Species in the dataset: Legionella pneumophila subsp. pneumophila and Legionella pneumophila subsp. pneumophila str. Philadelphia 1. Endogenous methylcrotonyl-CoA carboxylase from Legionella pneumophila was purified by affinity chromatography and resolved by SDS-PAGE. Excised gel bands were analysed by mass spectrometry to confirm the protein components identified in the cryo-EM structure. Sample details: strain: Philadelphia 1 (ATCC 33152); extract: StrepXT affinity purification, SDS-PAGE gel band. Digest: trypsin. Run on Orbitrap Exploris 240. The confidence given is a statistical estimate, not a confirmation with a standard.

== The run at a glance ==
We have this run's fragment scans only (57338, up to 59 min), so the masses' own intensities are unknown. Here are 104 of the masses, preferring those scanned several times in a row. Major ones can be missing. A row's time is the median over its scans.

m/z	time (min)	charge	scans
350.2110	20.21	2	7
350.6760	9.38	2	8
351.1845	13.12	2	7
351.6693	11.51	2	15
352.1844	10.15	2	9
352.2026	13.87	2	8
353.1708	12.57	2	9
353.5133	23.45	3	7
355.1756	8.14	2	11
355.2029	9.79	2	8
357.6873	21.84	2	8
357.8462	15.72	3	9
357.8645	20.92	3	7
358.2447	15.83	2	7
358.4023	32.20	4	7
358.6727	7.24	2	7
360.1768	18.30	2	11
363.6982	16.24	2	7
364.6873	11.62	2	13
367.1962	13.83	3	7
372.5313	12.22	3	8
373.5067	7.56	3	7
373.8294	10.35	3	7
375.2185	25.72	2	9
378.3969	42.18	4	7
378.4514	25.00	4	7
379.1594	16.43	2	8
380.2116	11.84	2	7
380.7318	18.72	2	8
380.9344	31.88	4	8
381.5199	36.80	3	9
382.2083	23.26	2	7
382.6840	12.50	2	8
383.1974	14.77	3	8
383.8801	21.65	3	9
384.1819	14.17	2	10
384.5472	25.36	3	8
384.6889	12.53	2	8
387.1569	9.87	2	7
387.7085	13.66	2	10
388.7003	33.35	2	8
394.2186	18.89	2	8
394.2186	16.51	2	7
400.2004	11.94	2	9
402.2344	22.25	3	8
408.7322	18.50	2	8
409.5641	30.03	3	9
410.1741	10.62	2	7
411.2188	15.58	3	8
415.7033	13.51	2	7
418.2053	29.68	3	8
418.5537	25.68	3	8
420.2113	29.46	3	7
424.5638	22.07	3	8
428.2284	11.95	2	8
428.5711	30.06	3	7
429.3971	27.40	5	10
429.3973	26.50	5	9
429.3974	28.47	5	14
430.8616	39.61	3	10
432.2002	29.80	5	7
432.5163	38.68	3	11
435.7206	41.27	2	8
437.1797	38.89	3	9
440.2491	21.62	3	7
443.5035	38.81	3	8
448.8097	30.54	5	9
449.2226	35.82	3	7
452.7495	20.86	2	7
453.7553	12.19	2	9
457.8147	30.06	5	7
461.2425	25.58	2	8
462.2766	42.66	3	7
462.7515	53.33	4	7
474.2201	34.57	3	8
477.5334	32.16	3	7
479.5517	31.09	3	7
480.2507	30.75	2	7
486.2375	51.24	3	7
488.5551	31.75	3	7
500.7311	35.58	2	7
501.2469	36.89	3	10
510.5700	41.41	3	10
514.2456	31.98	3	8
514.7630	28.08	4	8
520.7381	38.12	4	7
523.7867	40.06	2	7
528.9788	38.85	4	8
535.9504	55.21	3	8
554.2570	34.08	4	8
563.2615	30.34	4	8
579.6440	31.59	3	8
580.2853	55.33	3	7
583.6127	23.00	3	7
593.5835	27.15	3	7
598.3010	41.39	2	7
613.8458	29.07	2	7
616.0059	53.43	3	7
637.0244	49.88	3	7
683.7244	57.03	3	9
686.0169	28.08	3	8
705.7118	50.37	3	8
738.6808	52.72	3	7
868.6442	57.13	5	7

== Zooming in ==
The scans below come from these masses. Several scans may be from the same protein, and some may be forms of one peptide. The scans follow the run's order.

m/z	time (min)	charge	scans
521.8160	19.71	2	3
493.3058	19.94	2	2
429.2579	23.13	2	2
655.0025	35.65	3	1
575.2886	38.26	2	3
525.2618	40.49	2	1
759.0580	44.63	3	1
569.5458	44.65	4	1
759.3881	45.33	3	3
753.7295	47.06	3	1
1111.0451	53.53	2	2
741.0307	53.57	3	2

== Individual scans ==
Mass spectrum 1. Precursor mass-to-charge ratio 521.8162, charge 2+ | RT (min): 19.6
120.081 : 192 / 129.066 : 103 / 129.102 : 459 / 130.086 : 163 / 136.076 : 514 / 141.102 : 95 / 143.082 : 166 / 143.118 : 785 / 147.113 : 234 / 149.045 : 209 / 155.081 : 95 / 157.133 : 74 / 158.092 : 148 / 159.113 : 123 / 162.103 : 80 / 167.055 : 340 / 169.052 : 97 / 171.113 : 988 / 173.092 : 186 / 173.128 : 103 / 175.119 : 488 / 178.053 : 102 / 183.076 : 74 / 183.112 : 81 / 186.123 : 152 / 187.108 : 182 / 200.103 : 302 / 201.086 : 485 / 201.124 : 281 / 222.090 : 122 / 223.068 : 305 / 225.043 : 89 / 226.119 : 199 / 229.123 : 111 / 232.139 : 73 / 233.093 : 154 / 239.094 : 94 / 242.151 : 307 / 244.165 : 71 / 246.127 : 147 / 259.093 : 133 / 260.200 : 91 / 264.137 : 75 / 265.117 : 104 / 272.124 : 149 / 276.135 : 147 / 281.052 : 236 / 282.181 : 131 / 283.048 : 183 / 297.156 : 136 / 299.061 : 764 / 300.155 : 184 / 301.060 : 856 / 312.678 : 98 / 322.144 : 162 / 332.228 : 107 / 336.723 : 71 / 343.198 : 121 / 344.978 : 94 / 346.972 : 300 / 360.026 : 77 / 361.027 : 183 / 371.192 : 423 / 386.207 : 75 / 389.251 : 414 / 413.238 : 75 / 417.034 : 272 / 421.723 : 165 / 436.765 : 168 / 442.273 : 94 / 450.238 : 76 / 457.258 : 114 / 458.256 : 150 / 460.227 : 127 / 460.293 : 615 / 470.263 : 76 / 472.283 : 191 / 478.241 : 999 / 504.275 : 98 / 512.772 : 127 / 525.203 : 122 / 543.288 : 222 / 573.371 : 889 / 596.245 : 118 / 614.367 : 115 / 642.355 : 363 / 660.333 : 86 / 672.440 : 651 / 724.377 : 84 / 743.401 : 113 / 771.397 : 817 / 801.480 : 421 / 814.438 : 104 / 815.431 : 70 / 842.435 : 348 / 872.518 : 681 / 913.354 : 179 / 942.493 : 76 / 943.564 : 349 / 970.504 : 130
Annotation:
m/z 147.11: y(1) +K
m/z 332.23: y(2) +K(cam)
m/z 389.25: y(3) +G
m/z 460.29: y(4) +A
m/z 573.37: y(5) +I
m/z 672.44: y(6) +V
m/z 336.72: y(6)(2+)
m/z 801.48: y(7) +E
m/z 872.52: y(8) +A
m/z 436.77: y(8)(2+)
m/z 943.56: y(9) +A
m/z 472.28: y(9)(2+)
m/z 171.11: b(2) +VA
m/z 242.15: b(3) +A
m/z 371.19: b(4) +E
m/z 470.26: b(5) +V
m/z 129.10: y(1)-H2O
m/z 130.09: y(1)-NH3
m/z 143.12: a(2)
m/z 343.20: a(4)
m/z 272.12: int. AAE
m/z 300.16: int. AEV
m/z 413.24: int. AEVI
Likeliest peptide: VAAEVIAGK(cam)K (90%)

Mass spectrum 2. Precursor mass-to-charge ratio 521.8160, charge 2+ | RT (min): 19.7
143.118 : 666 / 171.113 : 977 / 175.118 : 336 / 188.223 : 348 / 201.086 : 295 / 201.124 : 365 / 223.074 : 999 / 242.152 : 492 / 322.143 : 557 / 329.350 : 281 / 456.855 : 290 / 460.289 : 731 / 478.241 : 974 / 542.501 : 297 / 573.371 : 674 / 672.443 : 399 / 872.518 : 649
The same precursor as scan 1 and at about the same time. Shared peaks include that scan's b(2), b(3), y(4), y(5), y(6) and y(8).
Annotation:
m/z 460.29: y(4)
m/z 573.37: y(5) +I
m/z 672.44: y(6) +V
m/z 872.52: y(8) +AE
m/z 171.11: b(2) +VA
m/z 242.15: b(3) +A
m/z 143.12: a(2)
m/z 201.09: int. AE
Likeliest peptide: VAAEVIAGK(cam)K (65%) or VAAEVIAGKK(cam) (5%) or anything else (30%)

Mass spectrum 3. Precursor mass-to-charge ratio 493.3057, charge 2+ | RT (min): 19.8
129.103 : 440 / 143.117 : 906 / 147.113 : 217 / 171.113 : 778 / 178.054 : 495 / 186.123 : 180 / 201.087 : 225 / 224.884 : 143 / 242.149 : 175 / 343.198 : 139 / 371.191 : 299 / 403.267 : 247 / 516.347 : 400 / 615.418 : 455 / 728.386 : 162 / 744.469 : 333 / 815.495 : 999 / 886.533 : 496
Relative to scan 1, this peptide measures about 57.02 Da lighter. Shared peaks include scan 1's b(2), b(3), b(4) and y(1). Shifted by that mass: that scan's y(4) to 403.27, y(5) to 516.35, y(6) to 615.42, y(7) to 744.47, y(8) to 815.50.
Annotation:
m/z 147.11: y(1) +K
m/z 403.27: y(4) +AGK
m/z 516.35: y(5) +I
m/z 615.42: y(6) +V
m/z 744.47: y(7) +E
m/z 815.50: y(8) +A
m/z 886.53: y(9) +A
m/z 171.11: b(2) +VA
m/z 242.15: b(3) +A
m/z 371.19: b(4) +E
m/z 129.10: y(1)-H2O
m/z 143.12: a(2)
m/z 343.20: a(4)
m/z 186.12: int. GK
m/z 201.09: int. AE
Likeliest peptide: VAAEVIAGKK (99%)

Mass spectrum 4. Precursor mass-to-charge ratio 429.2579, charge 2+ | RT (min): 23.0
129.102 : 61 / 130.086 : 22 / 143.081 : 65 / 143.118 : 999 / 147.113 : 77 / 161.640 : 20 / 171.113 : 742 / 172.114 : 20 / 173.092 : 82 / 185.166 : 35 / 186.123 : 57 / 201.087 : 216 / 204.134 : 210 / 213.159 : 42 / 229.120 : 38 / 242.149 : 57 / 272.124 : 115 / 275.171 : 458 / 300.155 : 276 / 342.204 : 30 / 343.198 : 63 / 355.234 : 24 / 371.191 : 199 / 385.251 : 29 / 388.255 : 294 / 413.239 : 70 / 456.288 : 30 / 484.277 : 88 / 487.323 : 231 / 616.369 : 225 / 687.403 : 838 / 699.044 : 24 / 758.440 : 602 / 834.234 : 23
Against scan 3, the neutral mass is about 128.10 Da lighter. The peaks in common include that scan's b(2), b(3), b(4) and y(1). Shifted by that mass: that scan's y(4) to 275.17 (y(3) here), y(5) to 388.26 (y(4) here), y(6) to 487.32 (y(5) here), y(7) to 616.37 (y(6) here), y(8) to 687.40 (y(7) here).
Annotation:
m/z 147.11: y(1) +K
m/z 204.13: y(2) +G
m/z 275.17: y(3) +A
m/z 388.26: y(4) +I
m/z 487.32: y(5) +V
m/z 616.37: y(6) +E
m/z 687.40: y(7) +A
m/z 758.44: y(8) +A
m/z 171.11: b(2) +VA
m/z 242.15: b(3) +A
m/z 371.19: b(4) +E
m/z 129.10: y(1)-H2O
m/z 130.09: y(1)-NH3
m/z 186.12: y(2)-H2O
m/z 143.12: a(2)
m/z 343.20: a(4)
m/z 143.08: int. AA
m/z 173.09: int. AE-CO
m/z 185.17: int. VI-CO
m/z 201.09: int. AE
m/z 213.16: int. VI
m/z 229.12: int. EV
m/z 272.12: int. AAE
m/z 300.16: int. AEV
m/z 342.20: int. EVI
m/z 413.24: int. AEVI
m/z 172.11: b(2) iso1
Likeliest peptide: VAAEVIAGK (99%)

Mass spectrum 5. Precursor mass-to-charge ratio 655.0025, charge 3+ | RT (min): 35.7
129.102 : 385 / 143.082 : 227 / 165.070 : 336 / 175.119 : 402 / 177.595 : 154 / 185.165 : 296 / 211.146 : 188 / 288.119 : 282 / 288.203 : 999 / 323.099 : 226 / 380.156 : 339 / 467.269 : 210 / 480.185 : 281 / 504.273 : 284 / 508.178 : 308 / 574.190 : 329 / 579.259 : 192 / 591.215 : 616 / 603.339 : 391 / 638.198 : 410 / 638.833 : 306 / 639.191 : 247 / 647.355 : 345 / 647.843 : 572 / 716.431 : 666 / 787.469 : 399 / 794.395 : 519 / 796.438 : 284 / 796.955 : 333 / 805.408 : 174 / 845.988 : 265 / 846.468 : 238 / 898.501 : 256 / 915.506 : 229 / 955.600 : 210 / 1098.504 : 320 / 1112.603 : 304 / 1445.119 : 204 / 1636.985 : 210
Annotation: nothing assigned
Likeliest peptide: unknown

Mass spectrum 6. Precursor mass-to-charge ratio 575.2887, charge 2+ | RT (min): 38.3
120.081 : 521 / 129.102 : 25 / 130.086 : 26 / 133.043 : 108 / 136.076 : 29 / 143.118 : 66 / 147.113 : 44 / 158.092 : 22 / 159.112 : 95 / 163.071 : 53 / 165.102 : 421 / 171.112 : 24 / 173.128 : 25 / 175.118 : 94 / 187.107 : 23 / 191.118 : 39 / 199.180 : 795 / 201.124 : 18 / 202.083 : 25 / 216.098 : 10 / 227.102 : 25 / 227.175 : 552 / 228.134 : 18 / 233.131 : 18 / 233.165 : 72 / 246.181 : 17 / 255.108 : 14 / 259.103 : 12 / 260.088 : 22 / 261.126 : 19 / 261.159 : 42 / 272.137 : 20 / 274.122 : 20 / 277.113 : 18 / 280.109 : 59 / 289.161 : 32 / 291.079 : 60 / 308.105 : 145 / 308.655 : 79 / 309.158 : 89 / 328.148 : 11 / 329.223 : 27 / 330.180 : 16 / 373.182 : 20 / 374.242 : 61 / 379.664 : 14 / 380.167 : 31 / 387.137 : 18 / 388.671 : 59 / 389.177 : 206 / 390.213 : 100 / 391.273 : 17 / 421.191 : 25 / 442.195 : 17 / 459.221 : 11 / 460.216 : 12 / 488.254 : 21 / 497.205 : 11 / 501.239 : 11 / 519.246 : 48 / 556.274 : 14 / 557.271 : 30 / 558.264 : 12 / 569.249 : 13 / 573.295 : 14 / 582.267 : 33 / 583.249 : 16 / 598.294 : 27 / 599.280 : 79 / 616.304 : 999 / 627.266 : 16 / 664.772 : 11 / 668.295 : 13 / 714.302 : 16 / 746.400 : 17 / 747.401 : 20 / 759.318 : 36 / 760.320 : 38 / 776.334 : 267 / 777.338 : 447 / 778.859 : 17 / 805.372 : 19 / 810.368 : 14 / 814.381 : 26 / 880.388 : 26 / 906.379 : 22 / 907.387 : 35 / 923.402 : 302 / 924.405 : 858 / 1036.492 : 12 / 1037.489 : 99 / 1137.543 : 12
Annotation:
m/z 175.12: y(1) +R
m/z 289.16: y(2) +N
m/z 390.21: y(3) +T
m/z 519.25: y(4) +E
m/z 616.30: y(5) +P
m/z 308.66: y(5)(2+)
m/z 776.33: y(6) +C(cam)
m/z 388.67: y(6)(2+)
m/z 923.40: y(7) +F
m/z 1036.49: y(8) +L
m/z 227.18: b(2) +LL
m/z 374.24: b(3) +F
m/z 158.09: y(1)-NH3
m/z 272.14: y(2)-NH3
m/z 373.18: y(3)-NH3
m/z 501.24: y(4)-H2O
m/z 598.29: y(5)-H2O
m/z 599.28: y(5)-NH3
m/z 379.66: y(6)-H2O(2+)
m/z 906.38: y(7)-NH3
m/z 199.18: a(2)
m/z 216.10: int. TN
m/z 227.10: int. PE
m/z 233.17: int. LF-CO
m/z 261.16: int. LF
m/z 280.11: int. FC(cam)-CO
m/z 308.11: int. FC(cam)
m/z 328.15: int. PET
m/z 421.19: int. LFC(cam)
m/z 442.20: int. PETN
m/z 120.08: immonium F
m/z 133.04: immonium C(cam)
Likeliest peptide: LLFC(cam)PETNR (99%)

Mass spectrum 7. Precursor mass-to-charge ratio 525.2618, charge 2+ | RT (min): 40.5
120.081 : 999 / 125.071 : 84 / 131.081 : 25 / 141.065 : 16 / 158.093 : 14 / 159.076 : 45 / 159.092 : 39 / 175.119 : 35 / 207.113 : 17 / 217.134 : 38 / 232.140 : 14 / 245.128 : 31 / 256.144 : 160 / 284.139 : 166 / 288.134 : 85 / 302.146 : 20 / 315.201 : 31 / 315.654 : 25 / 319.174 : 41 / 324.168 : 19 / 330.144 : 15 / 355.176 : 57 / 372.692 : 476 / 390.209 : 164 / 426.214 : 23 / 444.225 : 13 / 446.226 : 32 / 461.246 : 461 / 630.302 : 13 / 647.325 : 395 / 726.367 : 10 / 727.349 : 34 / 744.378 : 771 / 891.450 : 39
Annotation:
m/z 175.12: y(1) +R
m/z 232.14: y(2) +G
m/z 319.17: y(3) +S
m/z 390.21: y(4) +A
m/z 461.25: y(5) +A
m/z 647.33: y(6) +W
m/z 324.17: y(6)(2+)
m/z 744.38: y(7) +P
m/z 372.69: y(7)(2+)
m/z 891.45: y(8) +F
m/z 446.23: y(8)(2+)
m/z 159.08: b(2) +AS
m/z 158.09: y(1)-NH3
m/z 302.15: y(3)-NH3
m/z 444.23: y(5)-NH3
m/z 630.30: y(6)-NH3
m/z 315.65: y(6)-NH3(2+)
m/z 726.37: y(7)-H2O
m/z 727.35: y(7)-NH3
m/z 141.07: b(2)-H2O
m/z 288.13: b(3)-H2O
m/z 131.08: a(2)
m/z 217.13: int. FP-CO
m/z 245.13: int. FP
m/z 256.14: int. PW-CO
m/z 284.14: int. PW
m/z 355.18: int. PWA
m/z 426.21: int. PWAA
m/z 120.08: immonium F
m/z 159.09: immonium W
Likeliest peptide: ASFPWAASGR (99%)

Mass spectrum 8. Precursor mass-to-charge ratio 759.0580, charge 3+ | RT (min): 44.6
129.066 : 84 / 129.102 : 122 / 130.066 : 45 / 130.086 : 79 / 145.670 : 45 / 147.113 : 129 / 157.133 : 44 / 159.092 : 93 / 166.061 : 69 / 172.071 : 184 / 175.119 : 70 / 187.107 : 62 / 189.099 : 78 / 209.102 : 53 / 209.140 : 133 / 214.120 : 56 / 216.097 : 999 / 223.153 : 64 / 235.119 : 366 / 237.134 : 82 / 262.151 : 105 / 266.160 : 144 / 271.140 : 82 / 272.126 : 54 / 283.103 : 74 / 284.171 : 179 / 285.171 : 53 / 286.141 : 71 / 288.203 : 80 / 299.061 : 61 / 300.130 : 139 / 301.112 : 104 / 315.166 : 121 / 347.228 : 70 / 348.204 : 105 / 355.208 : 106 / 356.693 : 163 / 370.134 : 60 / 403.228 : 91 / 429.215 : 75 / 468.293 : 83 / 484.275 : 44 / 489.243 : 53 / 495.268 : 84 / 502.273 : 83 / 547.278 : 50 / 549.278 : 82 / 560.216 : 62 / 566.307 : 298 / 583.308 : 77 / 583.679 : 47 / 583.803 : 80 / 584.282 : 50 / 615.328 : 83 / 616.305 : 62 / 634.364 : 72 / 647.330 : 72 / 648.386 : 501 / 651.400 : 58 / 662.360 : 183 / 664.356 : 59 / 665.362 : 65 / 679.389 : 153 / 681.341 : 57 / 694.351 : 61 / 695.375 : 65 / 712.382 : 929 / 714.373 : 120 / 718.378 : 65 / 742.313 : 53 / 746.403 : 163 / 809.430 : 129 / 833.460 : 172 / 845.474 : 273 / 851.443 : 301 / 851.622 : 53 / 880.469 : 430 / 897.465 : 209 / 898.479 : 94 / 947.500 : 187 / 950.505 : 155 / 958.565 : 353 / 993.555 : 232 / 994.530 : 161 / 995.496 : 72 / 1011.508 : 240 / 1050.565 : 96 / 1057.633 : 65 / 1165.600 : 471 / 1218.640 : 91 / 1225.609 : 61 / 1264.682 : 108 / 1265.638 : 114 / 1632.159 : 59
Annotation:
m/z 147.11: y(1) +K
m/z 284.17: y(2) +H
m/z 355.21: y(3) +A
m/z 468.29: y(4) +L
m/z 615.33: y(5) +M(ox)
m/z 712.38: y(6) +P
m/z 356.69: y(6)(2+)
m/z 897.47: y(8) +GQ
m/z 1011.51: y(9) +N
m/z 1225.61: y(11) +DV
m/z 216.10: b(2) +TN
m/z 315.17: b(3) +V
m/z 549.28: b(5) +PH
m/z 662.36: b(6) +I
m/z 809.43: b(7) +F
m/z 880.47: b(8) +A
m/z 993.56: b(9) +I
m/z 1050.57: b(10) +G
m/z 1165.60: b(11) +D
m/z 583.31: b(11)(2+)
m/z 1264.68: b(12) +V
m/z 718.38: b(14)(2+) +NG
m/z 129.10: y(1)-H2O
m/z 130.09: y(1)-NH3
m/z 266.16: y(2)-H2O
m/z 648.39: y(6)-CH4SO
m/z 833.46: y(8)-CH4SO
m/z 947.50: y(9)-CH4SO
m/z 547.28: y(10)-NH3(2+)
m/z 681.34: b(13)-NH3(2+)
m/z 634.36: a(6)
m/z 172.07: int. NG
m/z 209.10: int. AH
m/z 214.12: int. NV
m/z 235.12: int. PH
m/z 271.14: int. VNG
m/z 272.13: int. GDV
m/z 286.14: int. IGD
m/z 300.13: int. NGQ
m/z 348.20: int. PHI
m/z 429.22: int. PM(ox)LA
m/z 566.31: int. PHIFA
m/z 679.39: int. PHIFAI
Likeliest peptide: TNVPHIFAIGDVNGQPM(ox)LAHK (99%)

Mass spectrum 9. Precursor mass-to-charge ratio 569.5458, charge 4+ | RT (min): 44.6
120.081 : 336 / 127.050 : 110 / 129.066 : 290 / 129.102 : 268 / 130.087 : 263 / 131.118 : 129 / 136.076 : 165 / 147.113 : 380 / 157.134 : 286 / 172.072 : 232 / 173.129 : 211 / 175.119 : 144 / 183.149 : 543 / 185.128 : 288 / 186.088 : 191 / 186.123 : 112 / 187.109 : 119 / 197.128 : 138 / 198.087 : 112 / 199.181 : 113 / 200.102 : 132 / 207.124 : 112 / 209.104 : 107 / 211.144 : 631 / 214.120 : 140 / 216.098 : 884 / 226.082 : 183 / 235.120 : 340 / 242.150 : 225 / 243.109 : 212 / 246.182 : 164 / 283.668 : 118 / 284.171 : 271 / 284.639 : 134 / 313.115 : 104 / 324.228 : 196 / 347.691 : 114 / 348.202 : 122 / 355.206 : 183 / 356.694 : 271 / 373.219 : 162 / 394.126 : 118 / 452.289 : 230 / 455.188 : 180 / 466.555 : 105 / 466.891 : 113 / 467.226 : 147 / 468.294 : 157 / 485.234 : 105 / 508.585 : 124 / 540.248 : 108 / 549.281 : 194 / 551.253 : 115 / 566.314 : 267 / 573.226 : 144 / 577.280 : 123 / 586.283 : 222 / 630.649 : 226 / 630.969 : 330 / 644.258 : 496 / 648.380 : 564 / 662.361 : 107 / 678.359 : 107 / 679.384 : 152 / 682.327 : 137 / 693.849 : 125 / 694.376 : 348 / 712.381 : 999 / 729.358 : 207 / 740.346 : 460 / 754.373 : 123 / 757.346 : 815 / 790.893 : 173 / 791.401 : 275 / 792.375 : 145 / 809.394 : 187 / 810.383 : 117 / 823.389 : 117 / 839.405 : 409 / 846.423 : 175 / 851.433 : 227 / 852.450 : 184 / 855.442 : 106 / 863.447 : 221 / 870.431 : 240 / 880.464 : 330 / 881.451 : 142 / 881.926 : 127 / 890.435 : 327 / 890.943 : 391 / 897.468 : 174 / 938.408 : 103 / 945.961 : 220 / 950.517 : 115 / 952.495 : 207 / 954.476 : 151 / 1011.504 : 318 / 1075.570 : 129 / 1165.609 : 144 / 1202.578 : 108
Same neutral mass as scan 8, at another charge and at about the same time. Shared peaks include that scan's y(1), y(2), y(3), y(4), y(6), y(6)(2+), y(8) and y(9).
Annotation:
m/z 147.11: y(1) +K
m/z 284.17: y(2) +H
m/z 355.21: y(3) +A
m/z 468.29: y(4) +L
m/z 712.38: y(6) +PM(ox)
m/z 356.69: y(6)(2+)
m/z 897.47: y(8) +GQ
m/z 1011.50: y(9) +N
m/z 216.10: b(2) +TN
m/z 549.28: b(5) +VPH
m/z 662.36: b(6) +I
m/z 880.46: b(8) +FA
m/z 1165.61: b(11) +IGD
m/z 129.10: y(1)-H2O
m/z 130.09: y(1)-NH3
m/z 648.38: y(6)-CH4SO
m/z 855.44: y(16)-NH3(2+)
m/z 198.09: b(2)-H2O
m/z 863.45: b(8)-NH3
m/z 242.15: int. AIG
m/z 348.20: int. PHI
m/z 120.08: immonium F
Likeliest peptide: TNVPHIFAIGDVNGQPM(ox)LAHK (98%)

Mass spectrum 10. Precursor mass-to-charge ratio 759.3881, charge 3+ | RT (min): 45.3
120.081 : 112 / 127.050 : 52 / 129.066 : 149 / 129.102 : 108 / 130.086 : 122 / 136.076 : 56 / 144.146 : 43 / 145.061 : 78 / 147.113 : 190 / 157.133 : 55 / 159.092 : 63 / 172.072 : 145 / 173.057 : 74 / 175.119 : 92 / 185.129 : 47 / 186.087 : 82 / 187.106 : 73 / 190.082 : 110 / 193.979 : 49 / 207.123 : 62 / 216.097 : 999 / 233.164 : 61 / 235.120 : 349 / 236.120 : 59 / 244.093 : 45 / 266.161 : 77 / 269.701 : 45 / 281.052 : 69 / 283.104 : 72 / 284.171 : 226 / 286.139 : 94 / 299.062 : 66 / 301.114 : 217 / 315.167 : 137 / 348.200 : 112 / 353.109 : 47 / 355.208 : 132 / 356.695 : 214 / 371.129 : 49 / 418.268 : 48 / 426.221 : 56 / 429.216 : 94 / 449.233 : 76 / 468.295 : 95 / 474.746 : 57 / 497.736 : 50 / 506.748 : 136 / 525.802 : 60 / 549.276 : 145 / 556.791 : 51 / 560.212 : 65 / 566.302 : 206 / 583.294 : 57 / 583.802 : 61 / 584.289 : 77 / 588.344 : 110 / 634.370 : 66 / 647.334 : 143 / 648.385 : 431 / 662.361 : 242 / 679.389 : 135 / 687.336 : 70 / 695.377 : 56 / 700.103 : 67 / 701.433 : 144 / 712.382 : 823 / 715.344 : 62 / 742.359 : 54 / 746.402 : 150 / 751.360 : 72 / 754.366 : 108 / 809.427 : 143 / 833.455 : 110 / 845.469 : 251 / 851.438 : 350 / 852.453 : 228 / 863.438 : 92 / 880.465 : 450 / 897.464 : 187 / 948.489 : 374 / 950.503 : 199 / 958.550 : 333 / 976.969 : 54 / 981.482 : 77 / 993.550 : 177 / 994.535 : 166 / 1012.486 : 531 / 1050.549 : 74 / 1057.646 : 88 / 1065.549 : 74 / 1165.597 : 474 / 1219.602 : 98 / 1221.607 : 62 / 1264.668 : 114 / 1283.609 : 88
Relative to scan 9, this peptide measures about 0.99 Da heavier. Shared peaks include that scan's b(11), y(1), y(2), y(3), y(4), y(6), y(6)(2+) and y(8). Shifted by that mass: scan 9's y(9) to 1012.49.
Annotation:
m/z 147.11: y(1) +K
m/z 284.17: y(2) +H
m/z 355.21: y(3) +A
m/z 468.30: y(4) +L
m/z 712.38: y(6) +PM(ox)
m/z 356.70: y(6)(2+)
m/z 897.46: y(8) +GQ
m/z 449.23: y(8)(2+)
m/z 1012.49: y(9) +N(deam)
m/z 506.75: y(9)(2+)
m/z 1283.61: y(12) +GDV
m/z 216.10: b(2) +TN
m/z 315.17: b(3) +V
m/z 549.28: b(5) +PH
m/z 662.36: b(6) +I
m/z 809.43: b(7) +F
m/z 880.47: b(8) +A
m/z 993.55: b(9) +I
m/z 1165.60: b(11) +GD
m/z 583.29: b(11)(2+)
m/z 1264.67: b(12) +V
m/z 129.10: y(1)-H2O
m/z 130.09: y(1)-NH3
m/z 266.16: y(2)-H2O
m/z 648.39: y(6)-CH4SO
m/z 948.49: y(9)-CH4SO
m/z 474.75: y(9)-CH4SO(2+)
m/z 1219.60: y(12)-CH4SO
m/z 863.44: b(8)-NH3
m/z 634.37: a(6)
m/z 145.06: int. GD-CO
m/z 157.13: int. AI-CO
m/z 173.06: int. GD
m/z 185.13: int. AI
m/z 186.09: int. GQ
m/z 207.12: int. PH-CO
m/z 235.12: int. PH
m/z 286.14: int. IGD
m/z 301.11: int. N(deam)GQ
m/z 348.20: int. PHI
m/z 429.22: int. PM(ox)LA
m/z 679.39: int. PHIFAI
m/z 120.08: immonium F
Likeliest peptide: TNVPHIFAIGDVN(deam)GQPM(ox)LAHK (90%) or TNVPHIFAIGDVN(deam)GQP(ox)MLAHK (10%)

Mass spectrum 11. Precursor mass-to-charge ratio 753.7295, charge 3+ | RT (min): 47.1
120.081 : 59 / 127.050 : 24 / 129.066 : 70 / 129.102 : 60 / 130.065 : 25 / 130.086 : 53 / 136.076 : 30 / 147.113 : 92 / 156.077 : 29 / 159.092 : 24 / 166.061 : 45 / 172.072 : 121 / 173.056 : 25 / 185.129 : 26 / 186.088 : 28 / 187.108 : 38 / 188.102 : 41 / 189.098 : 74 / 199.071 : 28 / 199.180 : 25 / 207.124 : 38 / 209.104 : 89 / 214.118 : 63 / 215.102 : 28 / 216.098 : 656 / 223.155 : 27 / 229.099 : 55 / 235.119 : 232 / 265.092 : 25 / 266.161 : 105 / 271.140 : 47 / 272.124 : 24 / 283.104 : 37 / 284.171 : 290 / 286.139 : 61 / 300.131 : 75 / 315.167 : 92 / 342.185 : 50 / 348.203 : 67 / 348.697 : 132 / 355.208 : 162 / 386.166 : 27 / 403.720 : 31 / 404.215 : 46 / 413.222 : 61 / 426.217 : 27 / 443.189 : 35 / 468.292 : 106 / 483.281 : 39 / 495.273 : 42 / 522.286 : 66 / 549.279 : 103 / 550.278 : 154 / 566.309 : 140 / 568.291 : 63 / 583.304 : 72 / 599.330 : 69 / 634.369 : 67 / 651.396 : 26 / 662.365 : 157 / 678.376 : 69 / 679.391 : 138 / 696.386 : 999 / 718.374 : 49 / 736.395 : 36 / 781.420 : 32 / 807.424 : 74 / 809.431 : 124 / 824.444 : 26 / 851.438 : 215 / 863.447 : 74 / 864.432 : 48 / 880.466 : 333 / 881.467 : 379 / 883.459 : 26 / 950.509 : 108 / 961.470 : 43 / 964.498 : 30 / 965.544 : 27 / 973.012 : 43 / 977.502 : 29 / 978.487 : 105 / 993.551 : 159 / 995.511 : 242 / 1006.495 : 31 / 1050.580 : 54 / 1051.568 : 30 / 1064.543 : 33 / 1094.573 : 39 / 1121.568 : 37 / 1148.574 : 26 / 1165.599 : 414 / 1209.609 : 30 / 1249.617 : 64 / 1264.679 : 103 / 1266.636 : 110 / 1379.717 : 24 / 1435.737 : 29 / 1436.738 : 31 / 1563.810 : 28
Compared with scan 8, the neutral mass is about 15.99 Da lighter. Recurring here: that scan's b(11), b(11)(2+), b(12), b(14)(2+), y(1), y(2), y(3) and y(4). Shifted by that mass, divided by the ion's charge: scan 8's y(5) to 599.33, y(6) to 696.39, y(6)(2+) to 348.70, y(8) to 881.47, y(9) to 995.51.
Annotation:
m/z 147.11: y(1) +K
m/z 284.17: y(2) +H
m/z 355.21: y(3) +A
m/z 468.29: y(4) +L
m/z 599.33: y(5) +M
m/z 696.39: y(6) +P
m/z 348.70: y(6)(2+)
m/z 824.44: y(7) +Q
m/z 881.47: y(8) +G
m/z 995.51: y(9) +N
m/z 1094.57: y(10) +V
m/z 1209.61: y(11) +D
m/z 1266.64: y(12) +G
m/z 1379.72: y(13) +I
m/z 973.01: y(18)(2+)
m/z 216.10: b(2) +TN
m/z 315.17: b(3) +V
m/z 549.28: b(5) +PH
m/z 662.37: b(6) +I
m/z 809.43: b(7) +F
m/z 880.47: b(8) +A
m/z 993.55: b(9) +I
m/z 1050.58: b(10) +G
m/z 1165.60: b(11) +D
m/z 583.30: b(11)(2+)
m/z 1264.68: b(12) +V
m/z 1435.74: b(14) +NG
m/z 718.37: b(14)(2+)
m/z 1563.81: b(15) +Q
m/z 129.10: y(1)-H2O
m/z 130.09: y(1)-NH3
m/z 266.16: y(2)-H2O
m/z 807.42: y(7)-NH3
m/z 404.22: y(7)-NH3(2+)
m/z 864.43: y(8)-NH3
m/z 978.49: y(9)-NH3
m/z 1249.62: y(12)-NH3
m/z 964.50: y(18)-NH3(2+)
m/z 199.07: b(2)-NH3
m/z 863.45: b(8)-NH3
m/z 1148.57: b(11)-NH3
m/z 188.10: a(2)
m/z 634.37: a(6)
m/z 172.07: int. NG
m/z 173.06: int. GD
m/z 185.13: int. AI
m/z 186.09: int. GQ
m/z 187.11: int. DV-CO
m/z 207.12: int. PH-CO
m/z 209.10: int. AH
m/z 214.12: int. NV
m/z 215.10: int. DV
m/z 229.10: int. PM
m/z 235.12: int. PH
m/z 271.14: int. VNG
m/z 272.12: int. GDV
m/z 286.14: int. IGD
m/z 300.13: int. NGQ
m/z 342.19: int. PML
m/z 348.20: int. PHI
m/z 386.17: int. GDVN
m/z 413.22: int. PMLA
m/z 495.27: int. PHIF
m/z 550.28: int. PMLAH
m/z 566.31: int. PHIFA
m/z 679.39: int. PHIFAI
m/z 120.08: immonium F
m/z 1436.74: b(14) iso1
Likeliest peptide: TNVPHIFAIGDVNGQPMLAHK (99%)

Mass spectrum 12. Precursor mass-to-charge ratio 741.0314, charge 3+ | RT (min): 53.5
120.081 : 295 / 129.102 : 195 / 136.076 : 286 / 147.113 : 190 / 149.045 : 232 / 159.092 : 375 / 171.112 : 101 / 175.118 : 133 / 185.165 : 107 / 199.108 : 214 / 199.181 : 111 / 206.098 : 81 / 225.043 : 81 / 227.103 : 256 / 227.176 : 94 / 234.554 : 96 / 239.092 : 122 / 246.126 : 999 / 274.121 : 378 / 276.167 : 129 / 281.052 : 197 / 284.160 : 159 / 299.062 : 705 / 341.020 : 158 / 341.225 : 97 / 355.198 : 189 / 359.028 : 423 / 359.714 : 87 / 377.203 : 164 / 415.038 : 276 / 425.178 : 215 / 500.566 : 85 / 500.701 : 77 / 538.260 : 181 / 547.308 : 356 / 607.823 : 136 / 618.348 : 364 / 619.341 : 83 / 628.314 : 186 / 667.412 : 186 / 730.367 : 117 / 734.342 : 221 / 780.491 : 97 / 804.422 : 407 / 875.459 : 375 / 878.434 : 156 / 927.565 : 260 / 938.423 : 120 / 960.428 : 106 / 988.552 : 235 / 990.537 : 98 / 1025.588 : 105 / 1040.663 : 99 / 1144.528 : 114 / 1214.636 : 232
Annotation:
m/z 147.11: y(1) +K
m/z 377.20: y(3) +TE
m/z 547.31: y(5) +GL
m/z 618.35: y(6) +A
m/z 804.42: y(7) +W
m/z 875.46: y(8) +A
m/z 988.55: y(9) +L
m/z 1214.64: y(11) +PE
m/z 607.82: y(11)(2+)
m/z 274.12: b(2) +C(cam)I
m/z 628.31: b(6)
m/z 129.10: y(1)-H2O
m/z 246.13: a(2)
m/z 171.11: int. VA
m/z 199.11: int. PE-CO
m/z 227.10: int. PE
m/z 284.16: int. PSV
m/z 355.20: int. PSVA
m/z 136.08: immonium Y
m/z 159.09: immonium W
Likeliest peptide: C(cam)IPSVAYTDPELAWAGLTEK (99%)

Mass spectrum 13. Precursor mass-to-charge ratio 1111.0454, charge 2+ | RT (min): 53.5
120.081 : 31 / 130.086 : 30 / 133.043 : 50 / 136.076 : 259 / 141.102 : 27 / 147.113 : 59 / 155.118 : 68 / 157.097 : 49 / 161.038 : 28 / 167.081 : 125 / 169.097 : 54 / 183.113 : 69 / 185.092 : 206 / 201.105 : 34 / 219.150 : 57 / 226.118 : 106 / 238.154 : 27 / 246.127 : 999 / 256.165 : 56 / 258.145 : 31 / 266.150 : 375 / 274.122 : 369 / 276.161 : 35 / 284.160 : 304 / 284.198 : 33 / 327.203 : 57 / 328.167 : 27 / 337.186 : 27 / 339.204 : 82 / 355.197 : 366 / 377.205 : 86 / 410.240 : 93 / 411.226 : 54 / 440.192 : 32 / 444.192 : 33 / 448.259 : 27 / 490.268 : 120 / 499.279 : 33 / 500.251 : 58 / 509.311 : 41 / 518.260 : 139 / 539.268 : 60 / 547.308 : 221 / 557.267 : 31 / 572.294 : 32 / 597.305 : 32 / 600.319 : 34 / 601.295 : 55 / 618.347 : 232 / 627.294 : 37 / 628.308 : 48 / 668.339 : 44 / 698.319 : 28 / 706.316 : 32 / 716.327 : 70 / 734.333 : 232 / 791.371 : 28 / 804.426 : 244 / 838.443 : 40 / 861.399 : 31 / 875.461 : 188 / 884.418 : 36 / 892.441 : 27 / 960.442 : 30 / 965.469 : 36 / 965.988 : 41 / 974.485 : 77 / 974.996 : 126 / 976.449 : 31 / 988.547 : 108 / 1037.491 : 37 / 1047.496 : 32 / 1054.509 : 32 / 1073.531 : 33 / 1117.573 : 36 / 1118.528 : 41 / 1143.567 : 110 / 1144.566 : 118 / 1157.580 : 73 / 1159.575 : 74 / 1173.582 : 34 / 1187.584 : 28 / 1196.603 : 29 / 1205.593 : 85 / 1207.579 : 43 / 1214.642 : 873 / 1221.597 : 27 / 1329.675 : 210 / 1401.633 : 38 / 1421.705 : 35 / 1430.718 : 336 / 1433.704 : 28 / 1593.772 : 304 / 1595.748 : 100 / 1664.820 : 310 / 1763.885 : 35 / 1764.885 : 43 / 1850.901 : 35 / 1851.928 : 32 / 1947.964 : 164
The same neutral mass as scan 12, in a different charge state and at about the same time. Recurring here: scan 12's y(1), y(3), y(5), y(6), y(7), y(8), y(9) and y(11).
Annotation:
m/z 147.11: y(1) +K
m/z 276.16: y(2) +E
m/z 377.21: y(3) +T
m/z 547.31: y(5) +GL
m/z 618.35: y(6) +A
m/z 804.43: y(7) +W
m/z 875.46: y(8) +A
m/z 988.55: y(9) +L
m/z 1117.57: y(10) +E
m/z 1214.64: y(11) +P
m/z 1329.68: y(12) +D
m/z 1430.72: y(13) +T
m/z 1593.77: y(14) +Y
m/z 1664.82: y(15) +A
m/z 1763.89: y(16) +V
m/z 1850.90: y(17) +S
m/z 1947.96: y(18) +P
m/z 974.49: y(18)(2+)
m/z 274.12: b(2) +C(cam)I
m/z 557.27: b(5) +PSV
m/z 628.31: b(6) +A
m/z 791.37: b(7) +Y
m/z 130.09: y(1)-NH3
m/z 258.15: y(2)-H2O
m/z 965.47: y(18)-H2O(2+)
m/z 965.99: y(18)-NH3(2+)
m/z 440.19: b(4)-H2O
m/z 539.27: b(5)-H2O
m/z 133.04: a(1)
m/z 246.13: a(2)
m/z 600.32: a(6)
m/z 157.10: int. PS-CO
m/z 167.08: int. PS-H2O
m/z 185.09: int. PS
m/z 266.15: int. PSV-H2O
m/z 284.16: int. PSV
m/z 355.20: int. PSVA
m/z 411.23: int. PELA
m/z 500.25: int. ELAW
m/z 518.26: int. PSVAY
m/z 597.31: int. PELAW
m/z 668.34: int. PELAWA
m/z 136.08: immonium Y
m/z 1764.89: y(16) iso1
Likeliest peptide: C(cam)IPSVAYTDPELAWAGLTEK (99%)

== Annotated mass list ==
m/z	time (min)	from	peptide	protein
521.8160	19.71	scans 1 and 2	VAAEVIAGK(cam)K	lpdA
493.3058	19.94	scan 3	VAAEVIAGKK	lpdA
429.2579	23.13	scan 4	VAAEVIAGK	lpdA
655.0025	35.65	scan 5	unlabelled	-
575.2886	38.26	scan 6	LLFC(cam)PETNR	lpdA
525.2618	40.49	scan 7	ASFPWAASGR	lpdA
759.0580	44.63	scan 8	TNVPHIFAIGDVNGQPM(ox)LAHK	lpdA
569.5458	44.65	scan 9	TNVPHIFAIGDVNGQPM(ox)LAHK	lpdA
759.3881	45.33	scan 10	TNVPHIFAIGDVN(deam)GQPM(ox)LAHK (site uncertain)	lpdA
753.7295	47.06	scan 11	TNVPHIFAIGDVNGQPMLAHK	lpdA
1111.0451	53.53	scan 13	C(cam)IPSVAYTDPELAWAGLTEK	lpdA
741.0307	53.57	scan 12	C(cam)IPSVAYTDPELAWAGLTEK	lpdA

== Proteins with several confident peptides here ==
- Scans 1, 3, 4, 6, 7, 8, 9, 10, 11, 12 and 13: 6 peptides of Dihydrolipoyl dehydrogenase (lpdA, Q5ZVD8). These scans cover residues 308-328, 335-344, 351-370, 382-391 and 404-412 of its 479 residues. Scan 2 may belong here too.